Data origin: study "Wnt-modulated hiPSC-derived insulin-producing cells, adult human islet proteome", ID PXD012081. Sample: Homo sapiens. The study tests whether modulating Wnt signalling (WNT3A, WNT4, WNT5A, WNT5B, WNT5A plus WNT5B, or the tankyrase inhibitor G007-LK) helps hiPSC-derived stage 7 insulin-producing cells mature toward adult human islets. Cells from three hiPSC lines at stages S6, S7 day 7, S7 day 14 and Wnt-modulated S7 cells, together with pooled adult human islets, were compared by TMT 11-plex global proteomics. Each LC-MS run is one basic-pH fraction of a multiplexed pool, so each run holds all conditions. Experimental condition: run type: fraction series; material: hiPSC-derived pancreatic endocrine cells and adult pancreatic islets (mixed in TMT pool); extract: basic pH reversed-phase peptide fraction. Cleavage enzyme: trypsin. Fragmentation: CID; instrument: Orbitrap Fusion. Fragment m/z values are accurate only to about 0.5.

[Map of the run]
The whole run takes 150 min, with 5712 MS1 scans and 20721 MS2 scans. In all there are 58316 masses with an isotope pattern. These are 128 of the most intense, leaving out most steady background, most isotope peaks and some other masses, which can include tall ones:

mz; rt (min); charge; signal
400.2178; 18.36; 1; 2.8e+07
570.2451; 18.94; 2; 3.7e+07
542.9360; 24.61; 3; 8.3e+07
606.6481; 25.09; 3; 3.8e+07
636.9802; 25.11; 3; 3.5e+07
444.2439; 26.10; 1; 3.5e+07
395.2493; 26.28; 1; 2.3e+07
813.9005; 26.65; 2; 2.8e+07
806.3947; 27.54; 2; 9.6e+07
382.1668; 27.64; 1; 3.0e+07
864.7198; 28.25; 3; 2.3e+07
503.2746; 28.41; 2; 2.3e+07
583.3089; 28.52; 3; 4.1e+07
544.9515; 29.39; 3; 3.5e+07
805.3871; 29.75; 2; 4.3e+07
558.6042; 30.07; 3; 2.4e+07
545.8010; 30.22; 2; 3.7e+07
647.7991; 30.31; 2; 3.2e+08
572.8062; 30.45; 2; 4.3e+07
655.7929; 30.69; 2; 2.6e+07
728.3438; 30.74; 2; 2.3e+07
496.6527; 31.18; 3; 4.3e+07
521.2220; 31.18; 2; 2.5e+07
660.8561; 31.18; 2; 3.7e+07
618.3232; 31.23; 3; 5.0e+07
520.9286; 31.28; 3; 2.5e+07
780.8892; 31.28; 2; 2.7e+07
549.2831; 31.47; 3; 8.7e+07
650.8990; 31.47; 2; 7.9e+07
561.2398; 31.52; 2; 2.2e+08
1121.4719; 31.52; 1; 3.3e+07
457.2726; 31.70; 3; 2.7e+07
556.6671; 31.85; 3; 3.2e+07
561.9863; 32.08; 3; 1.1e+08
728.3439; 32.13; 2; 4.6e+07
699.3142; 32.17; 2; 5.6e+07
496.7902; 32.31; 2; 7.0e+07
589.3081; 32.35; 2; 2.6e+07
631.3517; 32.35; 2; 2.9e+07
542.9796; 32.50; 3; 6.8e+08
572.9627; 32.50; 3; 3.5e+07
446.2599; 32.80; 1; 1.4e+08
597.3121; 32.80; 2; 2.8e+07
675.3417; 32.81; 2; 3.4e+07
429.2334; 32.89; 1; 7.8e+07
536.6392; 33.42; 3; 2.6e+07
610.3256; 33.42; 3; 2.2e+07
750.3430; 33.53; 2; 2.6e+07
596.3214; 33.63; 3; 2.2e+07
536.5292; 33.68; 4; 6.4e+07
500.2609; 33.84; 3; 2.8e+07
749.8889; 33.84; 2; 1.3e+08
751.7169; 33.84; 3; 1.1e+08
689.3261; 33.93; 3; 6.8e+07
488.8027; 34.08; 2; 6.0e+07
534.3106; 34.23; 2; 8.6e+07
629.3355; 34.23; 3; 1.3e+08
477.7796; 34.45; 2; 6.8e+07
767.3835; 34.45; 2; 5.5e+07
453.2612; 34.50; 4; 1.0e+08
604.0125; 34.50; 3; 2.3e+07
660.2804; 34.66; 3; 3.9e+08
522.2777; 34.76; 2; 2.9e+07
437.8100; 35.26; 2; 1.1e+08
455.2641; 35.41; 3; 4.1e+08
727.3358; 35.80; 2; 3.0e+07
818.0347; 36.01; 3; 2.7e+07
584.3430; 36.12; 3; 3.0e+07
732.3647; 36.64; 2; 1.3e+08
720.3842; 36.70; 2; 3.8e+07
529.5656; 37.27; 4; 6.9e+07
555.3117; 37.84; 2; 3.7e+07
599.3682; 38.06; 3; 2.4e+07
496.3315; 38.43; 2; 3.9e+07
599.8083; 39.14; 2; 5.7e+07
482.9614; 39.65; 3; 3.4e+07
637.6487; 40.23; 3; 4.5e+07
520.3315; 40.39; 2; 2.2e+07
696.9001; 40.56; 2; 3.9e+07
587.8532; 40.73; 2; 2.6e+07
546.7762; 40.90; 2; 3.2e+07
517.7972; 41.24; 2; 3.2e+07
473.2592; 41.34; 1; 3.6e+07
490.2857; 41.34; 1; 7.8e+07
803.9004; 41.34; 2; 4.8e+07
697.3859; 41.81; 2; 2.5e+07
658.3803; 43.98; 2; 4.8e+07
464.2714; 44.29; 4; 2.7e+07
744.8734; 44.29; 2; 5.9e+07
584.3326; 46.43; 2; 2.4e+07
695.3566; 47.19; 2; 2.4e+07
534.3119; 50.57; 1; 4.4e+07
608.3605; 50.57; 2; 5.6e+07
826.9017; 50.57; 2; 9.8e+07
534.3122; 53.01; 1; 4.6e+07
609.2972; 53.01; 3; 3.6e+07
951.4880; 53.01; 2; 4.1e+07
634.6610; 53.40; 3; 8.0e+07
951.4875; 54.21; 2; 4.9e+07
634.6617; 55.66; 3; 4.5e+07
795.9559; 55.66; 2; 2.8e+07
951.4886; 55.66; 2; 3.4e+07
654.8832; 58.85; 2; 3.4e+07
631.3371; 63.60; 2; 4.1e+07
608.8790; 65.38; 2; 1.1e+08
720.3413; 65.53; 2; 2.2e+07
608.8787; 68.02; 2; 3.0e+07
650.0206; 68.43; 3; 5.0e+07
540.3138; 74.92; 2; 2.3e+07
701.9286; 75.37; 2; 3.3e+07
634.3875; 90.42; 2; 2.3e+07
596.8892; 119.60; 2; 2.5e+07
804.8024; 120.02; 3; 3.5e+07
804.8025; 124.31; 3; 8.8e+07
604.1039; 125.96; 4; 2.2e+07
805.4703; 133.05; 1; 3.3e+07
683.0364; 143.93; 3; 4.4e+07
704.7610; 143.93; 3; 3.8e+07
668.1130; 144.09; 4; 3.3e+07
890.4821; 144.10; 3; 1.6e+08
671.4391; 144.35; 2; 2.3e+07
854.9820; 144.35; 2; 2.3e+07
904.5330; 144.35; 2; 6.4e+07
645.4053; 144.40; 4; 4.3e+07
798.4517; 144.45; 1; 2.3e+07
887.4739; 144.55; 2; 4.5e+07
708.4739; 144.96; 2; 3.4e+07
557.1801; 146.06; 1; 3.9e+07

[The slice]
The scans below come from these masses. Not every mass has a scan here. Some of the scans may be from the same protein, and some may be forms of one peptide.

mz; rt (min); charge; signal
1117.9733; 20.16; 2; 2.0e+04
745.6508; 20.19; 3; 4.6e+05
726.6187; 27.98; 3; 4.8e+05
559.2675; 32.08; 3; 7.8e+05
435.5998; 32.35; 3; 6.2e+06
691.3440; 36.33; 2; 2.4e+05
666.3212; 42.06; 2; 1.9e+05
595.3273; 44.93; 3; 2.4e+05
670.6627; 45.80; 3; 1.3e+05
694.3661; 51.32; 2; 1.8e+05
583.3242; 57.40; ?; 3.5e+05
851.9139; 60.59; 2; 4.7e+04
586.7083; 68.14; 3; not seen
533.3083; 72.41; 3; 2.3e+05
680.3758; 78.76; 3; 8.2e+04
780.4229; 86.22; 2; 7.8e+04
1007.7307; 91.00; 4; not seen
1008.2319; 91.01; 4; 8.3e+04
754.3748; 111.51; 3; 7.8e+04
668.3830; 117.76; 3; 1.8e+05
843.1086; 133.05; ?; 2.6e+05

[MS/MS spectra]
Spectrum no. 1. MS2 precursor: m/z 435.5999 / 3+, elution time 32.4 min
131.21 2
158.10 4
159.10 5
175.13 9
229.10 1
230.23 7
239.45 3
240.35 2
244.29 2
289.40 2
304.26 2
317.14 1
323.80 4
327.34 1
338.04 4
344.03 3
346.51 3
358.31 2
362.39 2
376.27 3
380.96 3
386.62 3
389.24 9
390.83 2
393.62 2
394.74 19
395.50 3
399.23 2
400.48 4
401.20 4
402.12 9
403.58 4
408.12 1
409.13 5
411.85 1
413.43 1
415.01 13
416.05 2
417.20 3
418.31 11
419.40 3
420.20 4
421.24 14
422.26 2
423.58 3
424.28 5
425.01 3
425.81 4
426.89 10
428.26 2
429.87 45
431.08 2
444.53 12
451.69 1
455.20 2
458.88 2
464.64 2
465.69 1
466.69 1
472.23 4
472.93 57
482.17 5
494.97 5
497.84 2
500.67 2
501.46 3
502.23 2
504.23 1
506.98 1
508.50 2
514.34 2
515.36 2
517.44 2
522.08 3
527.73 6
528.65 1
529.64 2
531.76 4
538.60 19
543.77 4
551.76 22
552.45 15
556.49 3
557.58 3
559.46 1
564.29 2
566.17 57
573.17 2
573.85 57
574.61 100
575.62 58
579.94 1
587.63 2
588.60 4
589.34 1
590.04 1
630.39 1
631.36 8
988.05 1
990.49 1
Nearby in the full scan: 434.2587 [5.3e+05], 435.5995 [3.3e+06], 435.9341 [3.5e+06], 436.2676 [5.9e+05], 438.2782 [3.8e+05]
Fragment ions: {"y1 +R": 175.13, "y3 +GW": 418.31, "y4 +V": 517.44, "y5 +N": 631.36, "y6(2+) +K[TMT6plex]": 494.97, "b3(2+) +[TMT6plex]-SK[TMT6plex]N": 394.74, "b4(2+) +V": 444.53, "b5(2+) +G": 472.93, "b6(2+) +W": 566.17, "y1-17": 158.10, "y3-17": 401.20, "prec-18(3+)": 429.87, "imm(W)": 159.10, "y3 iso1": 419.40}
Suggested sequence: [TMT6plex]-SK[TMT6plex]NVGWR
Reliability: 98%
Protein: DNA repair nuclease/redox regulator APEX1 (APEX1, P27695)

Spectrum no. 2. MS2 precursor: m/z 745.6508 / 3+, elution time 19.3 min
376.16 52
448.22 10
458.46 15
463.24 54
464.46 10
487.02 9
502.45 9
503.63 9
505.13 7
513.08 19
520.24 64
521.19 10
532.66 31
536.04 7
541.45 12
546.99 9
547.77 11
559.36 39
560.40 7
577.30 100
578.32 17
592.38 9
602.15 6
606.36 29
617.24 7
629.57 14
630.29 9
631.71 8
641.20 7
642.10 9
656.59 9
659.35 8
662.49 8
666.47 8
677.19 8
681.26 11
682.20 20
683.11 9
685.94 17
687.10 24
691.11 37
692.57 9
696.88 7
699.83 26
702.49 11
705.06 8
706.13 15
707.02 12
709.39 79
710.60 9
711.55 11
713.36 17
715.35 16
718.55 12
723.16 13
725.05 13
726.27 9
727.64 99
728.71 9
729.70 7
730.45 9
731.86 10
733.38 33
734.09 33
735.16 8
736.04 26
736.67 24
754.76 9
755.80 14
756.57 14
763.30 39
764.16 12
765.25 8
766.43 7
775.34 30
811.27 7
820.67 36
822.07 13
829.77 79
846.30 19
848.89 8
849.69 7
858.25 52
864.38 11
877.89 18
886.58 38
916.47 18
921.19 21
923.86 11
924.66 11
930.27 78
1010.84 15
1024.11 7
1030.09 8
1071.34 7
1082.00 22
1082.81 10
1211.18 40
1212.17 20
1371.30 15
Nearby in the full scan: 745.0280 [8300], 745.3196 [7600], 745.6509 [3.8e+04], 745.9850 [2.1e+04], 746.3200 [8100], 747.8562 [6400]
Fragment ions: {"y1 +K[TMT6plex]": 376.16, "y2 +S": 463.24, "y3 +G": 520.24, "y4 +G": 577.30, "y6 +GE": 763.30, "y7 +T": 864.38, "b2 +[TMT6plex]-DC[Carbamidomethyl]": 505.13, "b9(2+)": 606.36, "b10 +C[Carbamidomethyl]": 1371.30, "b13(2+) +TGE": 829.77, "b14(2+) +G": 858.25, "b15(2+) +G": 886.58, "b16(2+) +S": 930.27, "y7-18": 846.30, "b8-18(2+)": 532.66, "b10-18(2+)": 677.19, "b13-18(2+)": 820.67, "b15-18(2+)": 877.89, "b11(2+) or y12(2+)": 736.67, "y3 iso1": 521.19, "y4 iso1": 578.32}
Suggested sequence: [TMT6plex]-DC[Carbamidomethyl]SN[Deamidated]GC[Carbamidomethyl]SAEC[Carbamidomethyl]TGEGGSK[TMT6plex]
Reliability: 95%
Protein: Branched-chain-amino-acid aminotransferase, cytosolic (BCAT1, P54687)

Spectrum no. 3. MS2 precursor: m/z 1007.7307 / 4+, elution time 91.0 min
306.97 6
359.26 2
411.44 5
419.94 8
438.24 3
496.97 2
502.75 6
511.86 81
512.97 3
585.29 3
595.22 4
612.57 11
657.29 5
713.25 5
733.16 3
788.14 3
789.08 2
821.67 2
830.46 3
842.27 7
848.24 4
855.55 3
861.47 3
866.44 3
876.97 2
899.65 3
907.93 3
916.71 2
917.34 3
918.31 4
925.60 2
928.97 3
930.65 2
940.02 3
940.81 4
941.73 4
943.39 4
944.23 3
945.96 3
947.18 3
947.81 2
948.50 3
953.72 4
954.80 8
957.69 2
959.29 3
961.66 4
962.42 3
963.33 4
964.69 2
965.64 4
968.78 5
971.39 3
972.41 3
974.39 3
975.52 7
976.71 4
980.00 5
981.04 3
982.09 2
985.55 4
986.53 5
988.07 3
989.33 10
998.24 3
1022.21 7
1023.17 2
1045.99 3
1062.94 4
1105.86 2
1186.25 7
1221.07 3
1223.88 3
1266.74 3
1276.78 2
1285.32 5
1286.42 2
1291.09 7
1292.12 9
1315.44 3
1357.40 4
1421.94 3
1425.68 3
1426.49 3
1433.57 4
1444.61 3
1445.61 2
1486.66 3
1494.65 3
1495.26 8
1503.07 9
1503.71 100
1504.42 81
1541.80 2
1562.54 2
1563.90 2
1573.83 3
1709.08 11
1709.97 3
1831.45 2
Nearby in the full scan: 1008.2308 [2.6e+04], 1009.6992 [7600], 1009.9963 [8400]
Fragment ions: {"y5": 612.57, "y7(2+) +PE": 419.94, "y9(2+) +PS": 511.86, "y20(2+)": 1292.12, "b3 +[TMT6plex]-ELL": 585.29, "b4 +Q": 713.25, "b5 +E": 842.27, "b9": 1315.44, "b10 +E": 1444.61, "b21(2+)": 1503.71, "b25(2+)": 1709.08, "b10 iso1": 1445.61}
Suggested sequence: [TMT6plex]-ELLQESQEEEEEEEEEMPSK[TMT6plex]DPSPEPPSRR
Reliability: 99%
Protein: Prolyl 3-hydroxylase 3 (P3H3, Q8IVL6)

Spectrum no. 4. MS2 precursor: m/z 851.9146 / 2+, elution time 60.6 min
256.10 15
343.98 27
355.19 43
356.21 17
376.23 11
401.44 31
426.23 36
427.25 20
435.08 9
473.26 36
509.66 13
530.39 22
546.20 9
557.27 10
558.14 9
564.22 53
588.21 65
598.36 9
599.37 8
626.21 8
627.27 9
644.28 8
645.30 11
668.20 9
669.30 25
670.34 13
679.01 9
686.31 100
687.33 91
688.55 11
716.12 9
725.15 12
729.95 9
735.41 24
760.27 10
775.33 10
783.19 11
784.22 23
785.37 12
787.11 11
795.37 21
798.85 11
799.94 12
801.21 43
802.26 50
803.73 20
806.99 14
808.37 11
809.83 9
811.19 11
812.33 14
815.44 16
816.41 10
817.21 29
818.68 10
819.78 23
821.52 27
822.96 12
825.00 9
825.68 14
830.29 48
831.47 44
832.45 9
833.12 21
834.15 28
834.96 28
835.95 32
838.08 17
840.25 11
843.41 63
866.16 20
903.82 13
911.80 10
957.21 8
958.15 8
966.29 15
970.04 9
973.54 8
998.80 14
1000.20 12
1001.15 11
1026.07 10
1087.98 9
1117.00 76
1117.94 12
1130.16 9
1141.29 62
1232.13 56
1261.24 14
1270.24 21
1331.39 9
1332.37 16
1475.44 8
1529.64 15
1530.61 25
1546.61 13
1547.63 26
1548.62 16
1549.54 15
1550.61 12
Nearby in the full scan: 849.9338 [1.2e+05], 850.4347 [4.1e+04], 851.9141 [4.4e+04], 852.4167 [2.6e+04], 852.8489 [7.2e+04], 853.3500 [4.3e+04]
Fragment ions: {"y15(2+)": 795.37, "b3 +[Acetyl]-AAA": 256.10, "b4 +V": 355.19, "b5 +A": 426.23, "b6 +M": 557.27, "y5-17": 598.36, "b7 or y6": 686.31}
Suggested sequence: [Acetyl]-AAAVAMETDDAGNRLR
Reliability: 90%
Protein: Mediator of RNA polymerase II transcription subunit 31 (MED31, Q9Y3C7)

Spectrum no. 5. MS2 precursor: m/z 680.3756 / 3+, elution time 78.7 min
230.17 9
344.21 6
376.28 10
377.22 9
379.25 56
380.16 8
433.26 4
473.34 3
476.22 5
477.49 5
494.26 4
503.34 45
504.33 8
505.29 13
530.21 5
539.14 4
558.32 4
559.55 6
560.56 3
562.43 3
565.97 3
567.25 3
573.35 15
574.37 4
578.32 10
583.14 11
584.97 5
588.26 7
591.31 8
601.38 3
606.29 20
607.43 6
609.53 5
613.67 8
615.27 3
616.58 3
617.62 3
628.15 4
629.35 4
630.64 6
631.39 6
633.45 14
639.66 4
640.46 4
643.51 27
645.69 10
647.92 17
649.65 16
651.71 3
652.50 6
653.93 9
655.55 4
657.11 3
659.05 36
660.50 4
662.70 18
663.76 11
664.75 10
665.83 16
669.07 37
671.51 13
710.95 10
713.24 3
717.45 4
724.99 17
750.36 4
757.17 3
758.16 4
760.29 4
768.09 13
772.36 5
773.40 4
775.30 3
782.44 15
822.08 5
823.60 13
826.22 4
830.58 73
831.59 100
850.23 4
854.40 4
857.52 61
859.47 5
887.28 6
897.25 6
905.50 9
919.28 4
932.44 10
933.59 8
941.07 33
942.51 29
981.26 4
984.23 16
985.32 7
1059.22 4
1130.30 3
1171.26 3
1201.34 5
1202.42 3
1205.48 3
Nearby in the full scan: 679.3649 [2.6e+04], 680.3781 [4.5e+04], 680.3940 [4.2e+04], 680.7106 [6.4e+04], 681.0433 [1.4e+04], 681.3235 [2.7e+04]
Fragment ions: {"y3 +GFR": 379.25, "y4 +N[Deamidated]": 494.26, "y5 +P": 591.31, "y8(2+) +GK[TMT6plex]Y": 584.97, "y9(2+) +P": 633.45, "y11(2+) +AP": 717.45, "y12(2+) +T": 768.09, "b2 +[TMT6plex]-FQ": 505.29, "b3 +T": 606.29, "b8(2+)": 643.51, "b9(2+) +Y": 724.99, "b12(2+) +PN[Deamidated]G": 859.47, "y5-18": 573.35, "a3": 578.32, "y3 iso1": 380.16, "y5-18 iso1": 574.37, "b3 iso1": 607.43}
Suggested sequence: [TMT6plex]-FQTAPPGK[TMT6plex]YPN[Deamidated]GFR
Reliability: 90%
Protein: Mitochondrial carnitine/acylcarnitine carrier protein (SLC25A20, O43772)

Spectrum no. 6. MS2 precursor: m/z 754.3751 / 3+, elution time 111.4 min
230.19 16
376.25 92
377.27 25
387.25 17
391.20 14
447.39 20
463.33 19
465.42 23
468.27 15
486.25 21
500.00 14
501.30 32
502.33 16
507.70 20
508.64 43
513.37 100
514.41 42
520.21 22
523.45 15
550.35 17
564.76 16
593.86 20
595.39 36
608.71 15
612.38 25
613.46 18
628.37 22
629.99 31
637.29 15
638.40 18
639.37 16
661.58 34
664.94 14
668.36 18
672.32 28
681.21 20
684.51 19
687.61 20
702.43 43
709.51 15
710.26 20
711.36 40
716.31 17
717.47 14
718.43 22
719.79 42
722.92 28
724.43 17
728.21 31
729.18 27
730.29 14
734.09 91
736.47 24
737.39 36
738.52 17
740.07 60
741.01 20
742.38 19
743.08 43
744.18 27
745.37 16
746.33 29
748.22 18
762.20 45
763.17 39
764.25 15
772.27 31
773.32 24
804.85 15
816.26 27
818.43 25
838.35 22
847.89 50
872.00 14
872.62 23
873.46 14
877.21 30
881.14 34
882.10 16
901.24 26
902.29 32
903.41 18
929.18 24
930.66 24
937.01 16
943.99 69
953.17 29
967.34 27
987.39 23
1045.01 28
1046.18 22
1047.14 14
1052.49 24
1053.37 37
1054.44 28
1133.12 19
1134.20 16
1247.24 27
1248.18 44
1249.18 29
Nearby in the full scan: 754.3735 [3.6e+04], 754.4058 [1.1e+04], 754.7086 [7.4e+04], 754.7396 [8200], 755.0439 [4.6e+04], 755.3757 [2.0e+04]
Fragment ions: {"y1 +K[TMT6plex]": 376.25, "y2 +H": 513.37, "y3 +V": 612.38, "y4 +C[Carbamidomethyl]": 772.27, "y8(2+)": 608.71, "y12(2+)": 881.14, "b3 +[TMT6plex]-VGD": 501.30, "b5 +C[Carbamidomethyl]T": 762.20, "b7(2+) +PW": 523.45, "y1 iso1": 377.27, "y2 iso1": 514.41}
Suggested sequence: [TMT6plex]-VGDC[Carbamidomethyl]TPWSDIEC[Carbamidomethyl]VHK[TMT6plex]
Reliability: 99%
Protein: Tumor necrosis factor receptor superfamily member 10B (TNFRSF10B, O14763)

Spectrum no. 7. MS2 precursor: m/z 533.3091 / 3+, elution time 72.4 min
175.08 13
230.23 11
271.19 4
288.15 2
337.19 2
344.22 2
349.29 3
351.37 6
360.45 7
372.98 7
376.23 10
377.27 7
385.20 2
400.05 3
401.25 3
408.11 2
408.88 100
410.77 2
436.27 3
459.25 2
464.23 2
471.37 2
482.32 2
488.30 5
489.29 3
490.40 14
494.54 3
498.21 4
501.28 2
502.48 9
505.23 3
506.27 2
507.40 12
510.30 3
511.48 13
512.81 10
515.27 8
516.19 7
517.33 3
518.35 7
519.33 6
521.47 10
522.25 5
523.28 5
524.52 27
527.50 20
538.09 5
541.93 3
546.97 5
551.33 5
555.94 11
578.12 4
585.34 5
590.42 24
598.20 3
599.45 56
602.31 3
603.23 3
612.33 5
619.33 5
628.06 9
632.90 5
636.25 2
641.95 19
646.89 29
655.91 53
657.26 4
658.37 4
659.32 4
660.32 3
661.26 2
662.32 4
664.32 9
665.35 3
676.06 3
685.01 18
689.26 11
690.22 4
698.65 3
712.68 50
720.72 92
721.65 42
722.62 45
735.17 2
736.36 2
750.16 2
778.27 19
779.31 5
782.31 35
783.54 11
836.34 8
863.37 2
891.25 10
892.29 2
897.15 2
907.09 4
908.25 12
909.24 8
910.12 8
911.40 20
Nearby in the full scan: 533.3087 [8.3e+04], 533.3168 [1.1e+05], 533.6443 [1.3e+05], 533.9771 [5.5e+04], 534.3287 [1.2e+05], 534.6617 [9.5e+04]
Fragment ions: {"y1 +R": 175.08, "y2 +I": 288.15, "y4 +SI": 488.30, "y6 +YM": 782.31, "y8(2+) +K[TMT6plex]D": 628.06, "b1 +[TMT6plex]-N": 344.22, "b3(2+) +K[TMT6plex]D": 408.88, "b4(2+) +Y": 490.40, "b5(2+) +M": 555.94, "b6(2+) +S": 599.45, "b7(2+) +I": 655.91, "b8(2+) +I": 712.68, "b6-18(2+)": 590.42, "b7-18(2+)": 646.89, "prec-18(3+)": 527.50}
Suggested sequence: [TMT6plex]-NK[TMT6plex]DYMSIIR
Reliability: 99%
Protein: Bifunctional UDP-N-acetylglucosamine 2-epimerase/N-acetylmannosamine kinase (GNE, Q9Y223)

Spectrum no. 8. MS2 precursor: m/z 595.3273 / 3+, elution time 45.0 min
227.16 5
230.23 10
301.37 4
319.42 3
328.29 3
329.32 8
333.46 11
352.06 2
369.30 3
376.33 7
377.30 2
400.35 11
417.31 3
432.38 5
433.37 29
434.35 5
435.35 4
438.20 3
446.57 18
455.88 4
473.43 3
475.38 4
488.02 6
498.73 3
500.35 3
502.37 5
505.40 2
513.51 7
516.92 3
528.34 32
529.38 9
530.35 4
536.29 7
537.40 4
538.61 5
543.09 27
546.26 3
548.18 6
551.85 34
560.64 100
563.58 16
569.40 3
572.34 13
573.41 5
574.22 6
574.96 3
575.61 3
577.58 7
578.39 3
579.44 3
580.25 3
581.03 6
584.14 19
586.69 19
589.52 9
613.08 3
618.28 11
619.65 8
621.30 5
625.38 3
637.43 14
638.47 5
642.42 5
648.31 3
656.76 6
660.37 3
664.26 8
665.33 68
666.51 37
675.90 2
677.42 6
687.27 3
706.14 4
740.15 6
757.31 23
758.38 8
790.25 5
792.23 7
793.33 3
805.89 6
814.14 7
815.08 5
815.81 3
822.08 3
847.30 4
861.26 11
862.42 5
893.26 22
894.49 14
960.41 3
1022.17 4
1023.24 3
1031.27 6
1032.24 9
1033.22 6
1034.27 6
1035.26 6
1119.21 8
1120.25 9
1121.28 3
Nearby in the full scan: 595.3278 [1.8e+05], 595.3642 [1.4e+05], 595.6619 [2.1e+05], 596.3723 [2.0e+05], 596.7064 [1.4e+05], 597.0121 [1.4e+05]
Fragment ions: {"y4": 536.29, "y5 +Q": 664.26, "y7 +TQ": 893.26, "b2 +[TMT6plex]-GL": 400.35, "b3 +Q": 528.34, "b4 +H": 665.33, "b4(2+)": 333.46, "b6(2+) +PE": 446.57, "a4": 637.43, "y9(2+) or b8(2+)": 560.64, "prec-18(3+)": 589.52, "b3 iso1": 529.38, "b4 iso1": 666.51}
Suggested sequence: [TMT6plex]-GLQHPETQQTFIR
Reliability: 99%
Protein: Transmembrane and coiled-coil domain-containing protein 6 (TMCO6, Q96DC7)

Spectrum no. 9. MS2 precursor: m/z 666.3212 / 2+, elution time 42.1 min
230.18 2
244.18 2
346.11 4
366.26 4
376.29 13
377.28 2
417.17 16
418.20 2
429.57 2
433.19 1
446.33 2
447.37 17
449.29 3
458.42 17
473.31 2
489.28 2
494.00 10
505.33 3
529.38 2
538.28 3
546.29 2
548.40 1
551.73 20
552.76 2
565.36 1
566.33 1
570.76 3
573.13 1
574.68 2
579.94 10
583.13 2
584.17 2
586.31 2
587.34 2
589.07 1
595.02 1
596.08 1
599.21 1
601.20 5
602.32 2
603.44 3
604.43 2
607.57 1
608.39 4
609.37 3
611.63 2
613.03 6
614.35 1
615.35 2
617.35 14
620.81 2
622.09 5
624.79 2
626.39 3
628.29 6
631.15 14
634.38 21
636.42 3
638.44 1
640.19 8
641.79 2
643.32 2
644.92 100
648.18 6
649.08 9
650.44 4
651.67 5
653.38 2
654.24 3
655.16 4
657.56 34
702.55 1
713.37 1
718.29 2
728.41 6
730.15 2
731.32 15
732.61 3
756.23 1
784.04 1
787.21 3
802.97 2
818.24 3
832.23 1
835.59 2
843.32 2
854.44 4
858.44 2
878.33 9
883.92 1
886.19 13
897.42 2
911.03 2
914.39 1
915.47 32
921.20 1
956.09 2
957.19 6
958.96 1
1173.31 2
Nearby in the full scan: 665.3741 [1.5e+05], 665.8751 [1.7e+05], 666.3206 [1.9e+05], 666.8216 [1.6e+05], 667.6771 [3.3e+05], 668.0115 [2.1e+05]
Fragment ions: {"y1 +K[TMT6plex]": 376.29, "y2 +E": 505.33, "y3 +E": 634.38, "y4 +P": 731.32, "y6 +PS": 915.47, "y6(2+)": 458.42, "y7(2+) +A": 494.00, "y8(2+) +D": 551.73, "y9(2+) +G": 579.94, "b3 +[Acetyl]-MGD": 346.11, "b4 +A": 417.17, "b6 +PS": 601.20, "y3-17": 617.35, "b6-18": 583.13, "prec-18(2+)": 657.56, "y1 iso1": 377.28, "b4 iso1": 418.20, "b6 iso1": 602.32}
Suggested sequence: [Acetyl]-MGDAPSPEEK[TMT6plex]
Reliability: 99%
Protein: Tyrosine--tRNA ligase, cytoplasmic (YARS1, P54577)

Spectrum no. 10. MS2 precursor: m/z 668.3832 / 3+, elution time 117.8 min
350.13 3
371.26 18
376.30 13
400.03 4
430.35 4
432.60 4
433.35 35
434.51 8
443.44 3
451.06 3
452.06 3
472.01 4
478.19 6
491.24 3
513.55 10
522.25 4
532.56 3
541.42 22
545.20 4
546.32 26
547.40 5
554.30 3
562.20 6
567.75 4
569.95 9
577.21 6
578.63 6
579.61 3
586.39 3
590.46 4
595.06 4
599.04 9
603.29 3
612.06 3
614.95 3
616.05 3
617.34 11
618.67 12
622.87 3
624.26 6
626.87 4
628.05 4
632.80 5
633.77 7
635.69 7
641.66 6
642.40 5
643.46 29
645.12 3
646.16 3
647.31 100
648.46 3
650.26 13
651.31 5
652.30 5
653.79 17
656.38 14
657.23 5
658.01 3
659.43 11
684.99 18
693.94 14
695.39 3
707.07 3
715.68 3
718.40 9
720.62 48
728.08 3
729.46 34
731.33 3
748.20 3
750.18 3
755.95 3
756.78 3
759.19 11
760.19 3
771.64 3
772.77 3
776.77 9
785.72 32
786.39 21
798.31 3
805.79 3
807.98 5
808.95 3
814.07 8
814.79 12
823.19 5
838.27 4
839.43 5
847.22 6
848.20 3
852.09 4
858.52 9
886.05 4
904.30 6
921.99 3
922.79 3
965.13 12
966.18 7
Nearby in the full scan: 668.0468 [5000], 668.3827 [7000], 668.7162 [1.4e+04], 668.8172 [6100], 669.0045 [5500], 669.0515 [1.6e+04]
Fragment ions: {"y1 +K[TMT6plex]": 376.30, "y2 +G": 433.35, "y3 +L": 546.32, "y4 +A": 617.34, "y5 +T": 718.40, "y14(2+)": 814.07, "b10(2+)": 643.46, "b11(2+) +T": 693.94, "b12(2+) +A": 729.46, "b13(2+) +L": 785.72, "b14(2+) +G": 814.79, "b9-18(2+)": 569.95, "b11-18(2+)": 684.99, "y2 iso1": 434.51, "y3 iso1": 547.40}
Suggested sequence: [TMT6plex]-FANHVSGTLETALGK[TMT6plex]
Reliability: 99%
Protein: Gasdermin-E (GSDME, O60443)

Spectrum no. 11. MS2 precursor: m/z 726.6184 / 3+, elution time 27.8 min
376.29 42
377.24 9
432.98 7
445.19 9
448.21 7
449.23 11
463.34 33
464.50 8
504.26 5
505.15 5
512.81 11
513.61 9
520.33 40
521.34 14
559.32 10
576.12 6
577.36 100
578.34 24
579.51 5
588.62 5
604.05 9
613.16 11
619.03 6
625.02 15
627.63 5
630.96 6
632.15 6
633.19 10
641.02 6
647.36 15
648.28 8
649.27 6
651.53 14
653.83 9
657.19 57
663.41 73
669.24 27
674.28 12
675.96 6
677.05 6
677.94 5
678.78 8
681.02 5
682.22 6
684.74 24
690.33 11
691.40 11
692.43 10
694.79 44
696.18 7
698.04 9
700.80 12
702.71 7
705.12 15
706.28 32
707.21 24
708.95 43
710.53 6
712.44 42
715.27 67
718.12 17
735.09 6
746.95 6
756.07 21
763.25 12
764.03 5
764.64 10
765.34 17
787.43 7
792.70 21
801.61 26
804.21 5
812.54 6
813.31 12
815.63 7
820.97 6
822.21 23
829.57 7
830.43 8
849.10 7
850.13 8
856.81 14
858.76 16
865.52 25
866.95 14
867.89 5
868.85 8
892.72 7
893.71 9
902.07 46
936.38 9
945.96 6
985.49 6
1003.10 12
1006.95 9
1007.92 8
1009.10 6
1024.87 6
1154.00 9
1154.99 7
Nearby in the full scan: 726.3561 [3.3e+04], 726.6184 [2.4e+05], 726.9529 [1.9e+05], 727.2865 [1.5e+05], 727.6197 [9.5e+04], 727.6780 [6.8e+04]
Compared with scan 2, the neutral mass is about 57.10 Da lighter. Shared peaks include that scan's y1, y2, y3 and y4. Moved by the same mass, divided by the ion's charge: scan 2's b16(2+) to 902.07 (b17(2+) here), y6 to 706.28 (y5 here).
Fragment ions: {"y1 +K[TMT6plex]": 376.29, "y2 +S": 463.34, "y3 +G": 520.33, "y4 +G": 577.36, "y5 +E": 706.28, "y15(2+)": 865.52, "y17(2+) +DC[Carbamidomethyl]": 1003.10, "b3 +[Acetyl]-MDC[Carbamidomethyl]": 449.23, "b16(2+)": 858.76, "b17(2+) +S": 902.07, "y4-18": 559.32, "b5-17": 633.19, "y1 iso1": 377.24, "y2 iso1": 464.50, "y3 iso1": 521.34, "y4 iso1": 578.34}
Suggested sequence: [Acetyl]-MDC[Carbamidomethyl]SNGC[Carbamidomethyl]SAEC[Carbamidomethyl]TGEGGSK[TMT6plex]
Reliability: 99%
Protein: a variant or close relative of Branched-chain-amino-acid aminotransferase, cytosolic (BCAT1, P54687)

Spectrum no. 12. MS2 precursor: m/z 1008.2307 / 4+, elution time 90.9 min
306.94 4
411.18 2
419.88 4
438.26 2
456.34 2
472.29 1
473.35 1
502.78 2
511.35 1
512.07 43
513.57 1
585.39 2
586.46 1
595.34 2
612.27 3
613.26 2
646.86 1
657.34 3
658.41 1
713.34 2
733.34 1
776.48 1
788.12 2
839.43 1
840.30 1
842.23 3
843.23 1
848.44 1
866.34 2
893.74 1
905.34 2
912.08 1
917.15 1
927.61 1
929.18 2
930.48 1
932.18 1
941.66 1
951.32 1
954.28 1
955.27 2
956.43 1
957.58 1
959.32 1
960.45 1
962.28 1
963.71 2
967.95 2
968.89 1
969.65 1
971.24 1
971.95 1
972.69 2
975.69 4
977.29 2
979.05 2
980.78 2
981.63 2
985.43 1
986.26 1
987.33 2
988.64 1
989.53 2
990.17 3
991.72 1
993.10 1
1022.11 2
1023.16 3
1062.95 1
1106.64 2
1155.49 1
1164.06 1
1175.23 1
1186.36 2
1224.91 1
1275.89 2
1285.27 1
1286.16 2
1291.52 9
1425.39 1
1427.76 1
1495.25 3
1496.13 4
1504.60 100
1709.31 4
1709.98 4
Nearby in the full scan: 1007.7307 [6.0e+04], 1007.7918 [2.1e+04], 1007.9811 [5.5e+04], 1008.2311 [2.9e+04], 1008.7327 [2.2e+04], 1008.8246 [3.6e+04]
Fragment ions: {"y5": 612.27, "y5(2+)": 306.94, "y7(2+) +PE": 419.88, "y9(2+) +PS": 512.07, "b5": 842.23, "y5-17": 595.34, "b5 iso1": 843.23}
Suggested sequence: [TMT6plex]-ELLQESQEEEEEEEEEMPSK[TMT6plex]DPSPEPPSRR at M+2
Reliability: 90%
Protein: Prolyl 3-hydroxylase 3 (P3H3, Q8IVL6)

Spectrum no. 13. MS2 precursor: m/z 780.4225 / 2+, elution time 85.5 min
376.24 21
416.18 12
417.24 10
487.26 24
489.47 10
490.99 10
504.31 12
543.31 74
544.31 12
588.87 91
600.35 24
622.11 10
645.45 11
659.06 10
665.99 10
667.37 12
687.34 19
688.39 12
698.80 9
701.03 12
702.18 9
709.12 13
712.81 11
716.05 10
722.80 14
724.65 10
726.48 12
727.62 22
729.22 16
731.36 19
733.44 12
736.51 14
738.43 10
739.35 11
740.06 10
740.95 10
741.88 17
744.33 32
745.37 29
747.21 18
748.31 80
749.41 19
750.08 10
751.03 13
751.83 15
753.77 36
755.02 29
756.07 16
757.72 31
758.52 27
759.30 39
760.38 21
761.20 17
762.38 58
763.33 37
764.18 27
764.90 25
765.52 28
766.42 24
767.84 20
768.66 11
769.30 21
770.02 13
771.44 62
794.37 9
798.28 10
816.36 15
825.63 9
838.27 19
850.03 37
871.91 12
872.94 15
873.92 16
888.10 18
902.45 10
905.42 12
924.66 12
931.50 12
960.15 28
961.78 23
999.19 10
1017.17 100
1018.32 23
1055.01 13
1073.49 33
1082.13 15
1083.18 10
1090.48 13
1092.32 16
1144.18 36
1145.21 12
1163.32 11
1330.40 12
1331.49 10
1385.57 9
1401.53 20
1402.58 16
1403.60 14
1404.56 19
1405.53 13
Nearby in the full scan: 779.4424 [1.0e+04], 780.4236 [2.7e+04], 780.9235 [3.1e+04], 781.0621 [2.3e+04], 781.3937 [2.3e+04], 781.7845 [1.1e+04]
Fragment ions: {"y5": 543.31, "y7 +SN[Deamidated]": 745.37, "y10 +LSQ": 1073.49, "b1 +[TMT6plex]-W": 416.18, "b2 +A": 487.26, "b3 +L": 600.35, "b4 +S": 687.34, "b6 +QS": 902.45, "prec-18(2+)": 771.44, "y5 iso1": 544.31}
Suggested sequence: [TMT6plex]-WALSQSN[Deamidated]PSALR
Reliability: 75%
Also possible: [TMT6plex]-WALSQ[Deamidated]SNPSALR, probability 20%
The fragments leave the site open.
Protein: Transitional endoplasmic reticulum ATPase (VCP, P55072)

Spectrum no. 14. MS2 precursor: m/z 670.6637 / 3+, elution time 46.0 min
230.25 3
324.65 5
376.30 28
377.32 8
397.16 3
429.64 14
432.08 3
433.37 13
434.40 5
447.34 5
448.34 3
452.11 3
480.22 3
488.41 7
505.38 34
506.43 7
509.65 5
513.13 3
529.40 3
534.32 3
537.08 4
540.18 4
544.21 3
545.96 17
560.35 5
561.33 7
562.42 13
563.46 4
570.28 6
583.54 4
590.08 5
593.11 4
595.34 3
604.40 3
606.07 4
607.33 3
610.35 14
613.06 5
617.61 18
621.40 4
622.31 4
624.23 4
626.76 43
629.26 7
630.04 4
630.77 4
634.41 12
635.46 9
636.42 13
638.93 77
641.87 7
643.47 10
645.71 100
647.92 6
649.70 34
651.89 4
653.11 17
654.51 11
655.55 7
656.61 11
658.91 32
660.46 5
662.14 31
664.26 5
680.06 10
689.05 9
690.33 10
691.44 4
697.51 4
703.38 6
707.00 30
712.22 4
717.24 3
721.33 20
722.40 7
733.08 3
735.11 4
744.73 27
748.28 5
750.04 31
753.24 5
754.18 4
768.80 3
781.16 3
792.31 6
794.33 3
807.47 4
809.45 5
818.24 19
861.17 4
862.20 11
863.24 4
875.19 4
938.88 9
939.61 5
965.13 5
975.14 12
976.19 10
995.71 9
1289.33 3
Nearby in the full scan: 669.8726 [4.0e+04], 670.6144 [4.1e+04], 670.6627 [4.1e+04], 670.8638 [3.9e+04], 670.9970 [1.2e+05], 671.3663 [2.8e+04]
Fragment ions: {"y1 +K[TMT6plex]": 376.30, "y2 +E": 505.38, "y3 +E": 634.41, "y4 +S": 721.33, "b3 +[TMT6plex]-AME": 561.33, "b8(2+)": 545.96, "b10(2+) +QA": 645.71, "b11(2+) +S": 689.05, "b13(2+) +EE": 818.24, "y4-18": 703.38, "y10-18(2+)": 658.91, "b10-18(2+)": 636.42, "b11-18(2+)": 680.06, "y1 iso1": 377.32, "y2 iso1": 506.43, "y4 iso1": 722.40}
Suggested sequence: [TMT6plex]-AMEN[Deamidated]GEIDQASEEK[TMT6plex]
Reliability: 90%
Protein: Oxysterol-binding protein-related protein 1 (OSBPL1A, Q9BXW6)

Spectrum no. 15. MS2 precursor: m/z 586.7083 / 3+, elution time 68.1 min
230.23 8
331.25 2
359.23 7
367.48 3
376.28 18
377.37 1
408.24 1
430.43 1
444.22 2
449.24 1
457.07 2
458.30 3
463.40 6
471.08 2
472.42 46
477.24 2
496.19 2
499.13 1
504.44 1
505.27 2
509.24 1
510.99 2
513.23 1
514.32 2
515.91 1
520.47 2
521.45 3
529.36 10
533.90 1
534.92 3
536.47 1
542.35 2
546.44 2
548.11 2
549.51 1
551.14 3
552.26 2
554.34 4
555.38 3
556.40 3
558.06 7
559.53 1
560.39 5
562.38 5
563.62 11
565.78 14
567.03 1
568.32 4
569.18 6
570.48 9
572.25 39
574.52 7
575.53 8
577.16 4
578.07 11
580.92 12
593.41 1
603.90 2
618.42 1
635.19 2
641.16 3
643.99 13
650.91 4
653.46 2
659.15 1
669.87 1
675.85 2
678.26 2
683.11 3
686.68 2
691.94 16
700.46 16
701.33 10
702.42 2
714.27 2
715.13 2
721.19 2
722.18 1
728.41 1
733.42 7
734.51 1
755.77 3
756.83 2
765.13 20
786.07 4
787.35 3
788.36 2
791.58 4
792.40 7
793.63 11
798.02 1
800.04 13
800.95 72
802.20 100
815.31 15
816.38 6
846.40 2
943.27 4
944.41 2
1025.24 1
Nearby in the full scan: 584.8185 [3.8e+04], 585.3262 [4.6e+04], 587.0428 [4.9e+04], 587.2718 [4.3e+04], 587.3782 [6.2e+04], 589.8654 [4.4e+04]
Fragment ions: {"y1 +K[TMT6plex]": 376.28, "y2 +K[TMT6plex]": 733.42, "y4(2+) +PL": 472.42, "y5(2+) +N": 529.36, "y7(2+) +TQ": 643.99, "y8(2+) +L": 700.46, "b5": 815.31, "a1": 331.25, "prec-18(3+)": 580.92, "y1 iso1": 377.37, "y2 iso1": 734.51, "b5 iso1": 816.38}
Suggested sequence: [TMT6plex]-ELTQNPLK[TMT6plex]K[TMT6plex]
Reliability: 99%
Protein: 6-phosphofructo-2-kinase/fructose-2,6-bisphosphatase 4 (PFKFB4, Q16877)

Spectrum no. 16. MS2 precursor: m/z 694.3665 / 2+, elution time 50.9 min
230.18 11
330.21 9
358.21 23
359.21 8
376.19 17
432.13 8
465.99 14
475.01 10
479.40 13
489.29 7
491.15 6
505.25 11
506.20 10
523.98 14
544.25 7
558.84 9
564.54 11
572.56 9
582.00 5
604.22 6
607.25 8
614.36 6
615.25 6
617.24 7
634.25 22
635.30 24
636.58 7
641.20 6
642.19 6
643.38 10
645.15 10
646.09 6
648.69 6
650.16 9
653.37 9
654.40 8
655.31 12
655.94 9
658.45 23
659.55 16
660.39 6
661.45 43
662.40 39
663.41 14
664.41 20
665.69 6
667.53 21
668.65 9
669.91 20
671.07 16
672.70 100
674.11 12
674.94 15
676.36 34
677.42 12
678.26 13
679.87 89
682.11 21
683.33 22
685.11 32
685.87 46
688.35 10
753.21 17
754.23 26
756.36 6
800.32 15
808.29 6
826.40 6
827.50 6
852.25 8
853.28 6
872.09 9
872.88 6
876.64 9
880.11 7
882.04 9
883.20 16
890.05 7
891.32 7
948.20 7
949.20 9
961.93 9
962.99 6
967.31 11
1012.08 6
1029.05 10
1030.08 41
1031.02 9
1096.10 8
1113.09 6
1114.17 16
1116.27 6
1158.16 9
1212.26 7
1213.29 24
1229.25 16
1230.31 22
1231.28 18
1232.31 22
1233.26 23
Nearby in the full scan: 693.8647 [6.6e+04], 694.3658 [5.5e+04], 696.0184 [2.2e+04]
Fragment ions: no assignments
Suggested sequence: unidentified

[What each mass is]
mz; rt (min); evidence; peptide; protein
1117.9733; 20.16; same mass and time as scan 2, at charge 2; [TMT6plex]-DC[Carbamidomethyl]SN[Deamidated]GC[Carbamidomethyl]SAEC[Carbamidomethyl]TGEGGSK[TMT6plex]; BCAT1
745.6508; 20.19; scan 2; [TMT6plex]-DC[Carbamidomethyl]SN[Deamidated]GC[Carbamidomethyl]SAEC[Carbamidomethyl]TGEGGSK[TMT6plex]; BCAT1
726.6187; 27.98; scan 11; [Acetyl]-MDC[Carbamidomethyl]SNGC[Carbamidomethyl]SAEC[Carbamidomethyl]TGEGGSK[TMT6plex]; a variant or close relative of BCAT1
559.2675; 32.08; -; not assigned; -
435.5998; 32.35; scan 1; [TMT6plex]-SK[TMT6plex]NVGWR; APEX1
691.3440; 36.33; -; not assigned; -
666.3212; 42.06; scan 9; [Acetyl]-MGDAPSPEEK[TMT6plex]; YARS1
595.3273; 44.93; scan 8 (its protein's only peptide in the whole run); [TMT6plex]-GLQHPETQQTFIR; TMCO6 (rests on one peptide)
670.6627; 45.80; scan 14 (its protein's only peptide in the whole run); [TMT6plex]-AMEN[Deamidated]GEIDQASEEK[TMT6plex]; OSBPL1A (rests on one peptide)
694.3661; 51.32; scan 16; not assigned; -
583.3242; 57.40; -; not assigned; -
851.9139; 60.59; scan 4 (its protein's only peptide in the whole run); [Acetyl]-AAAVAMETDDAGNRLR; MED31 (rests on one peptide)
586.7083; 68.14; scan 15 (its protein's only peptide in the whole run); [TMT6plex]-ELTQNPLK[TMT6plex]K[TMT6plex]; PFKFB4 (rests on one peptide)
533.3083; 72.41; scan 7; [TMT6plex]-NK[TMT6plex]DYMSIIR; GNE
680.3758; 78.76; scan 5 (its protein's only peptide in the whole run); [TMT6plex]-FQTAPPGK[TMT6plex]YPN[Deamidated]GFR; SLC25A20 (rests on one peptide)
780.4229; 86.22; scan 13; [TMT6plex]-WALSQSN[Deamidated]PSALR (site uncertain); VCP
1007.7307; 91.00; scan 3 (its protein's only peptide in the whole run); [TMT6plex]-ELLQESQEEEEEEEEEMPSK[TMT6plex]DPSPEPPSRR; P3H3 (rests on one peptide)
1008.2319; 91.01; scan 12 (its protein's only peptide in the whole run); [TMT6plex]-ELLQESQEEEEEEEEEMPSK[TMT6plex]DPSPEPPSRR at M+2; P3H3 (rests on one peptide)
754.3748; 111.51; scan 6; [TMT6plex]-VGDC[Carbamidomethyl]TPWSDIEC[Carbamidomethyl]VHK[TMT6plex]; TNFRSF10B
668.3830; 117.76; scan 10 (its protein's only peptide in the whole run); [TMT6plex]-FANHVSGTLETALGK[TMT6plex]; GSDME (rests on one peptide)
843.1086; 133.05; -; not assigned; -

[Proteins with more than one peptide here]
- Scans 2 and 11: 2 peptides of Branched-chain-amino-acid aminotransferase, cytosolic (BCAT1, P54687) or of its close relatives.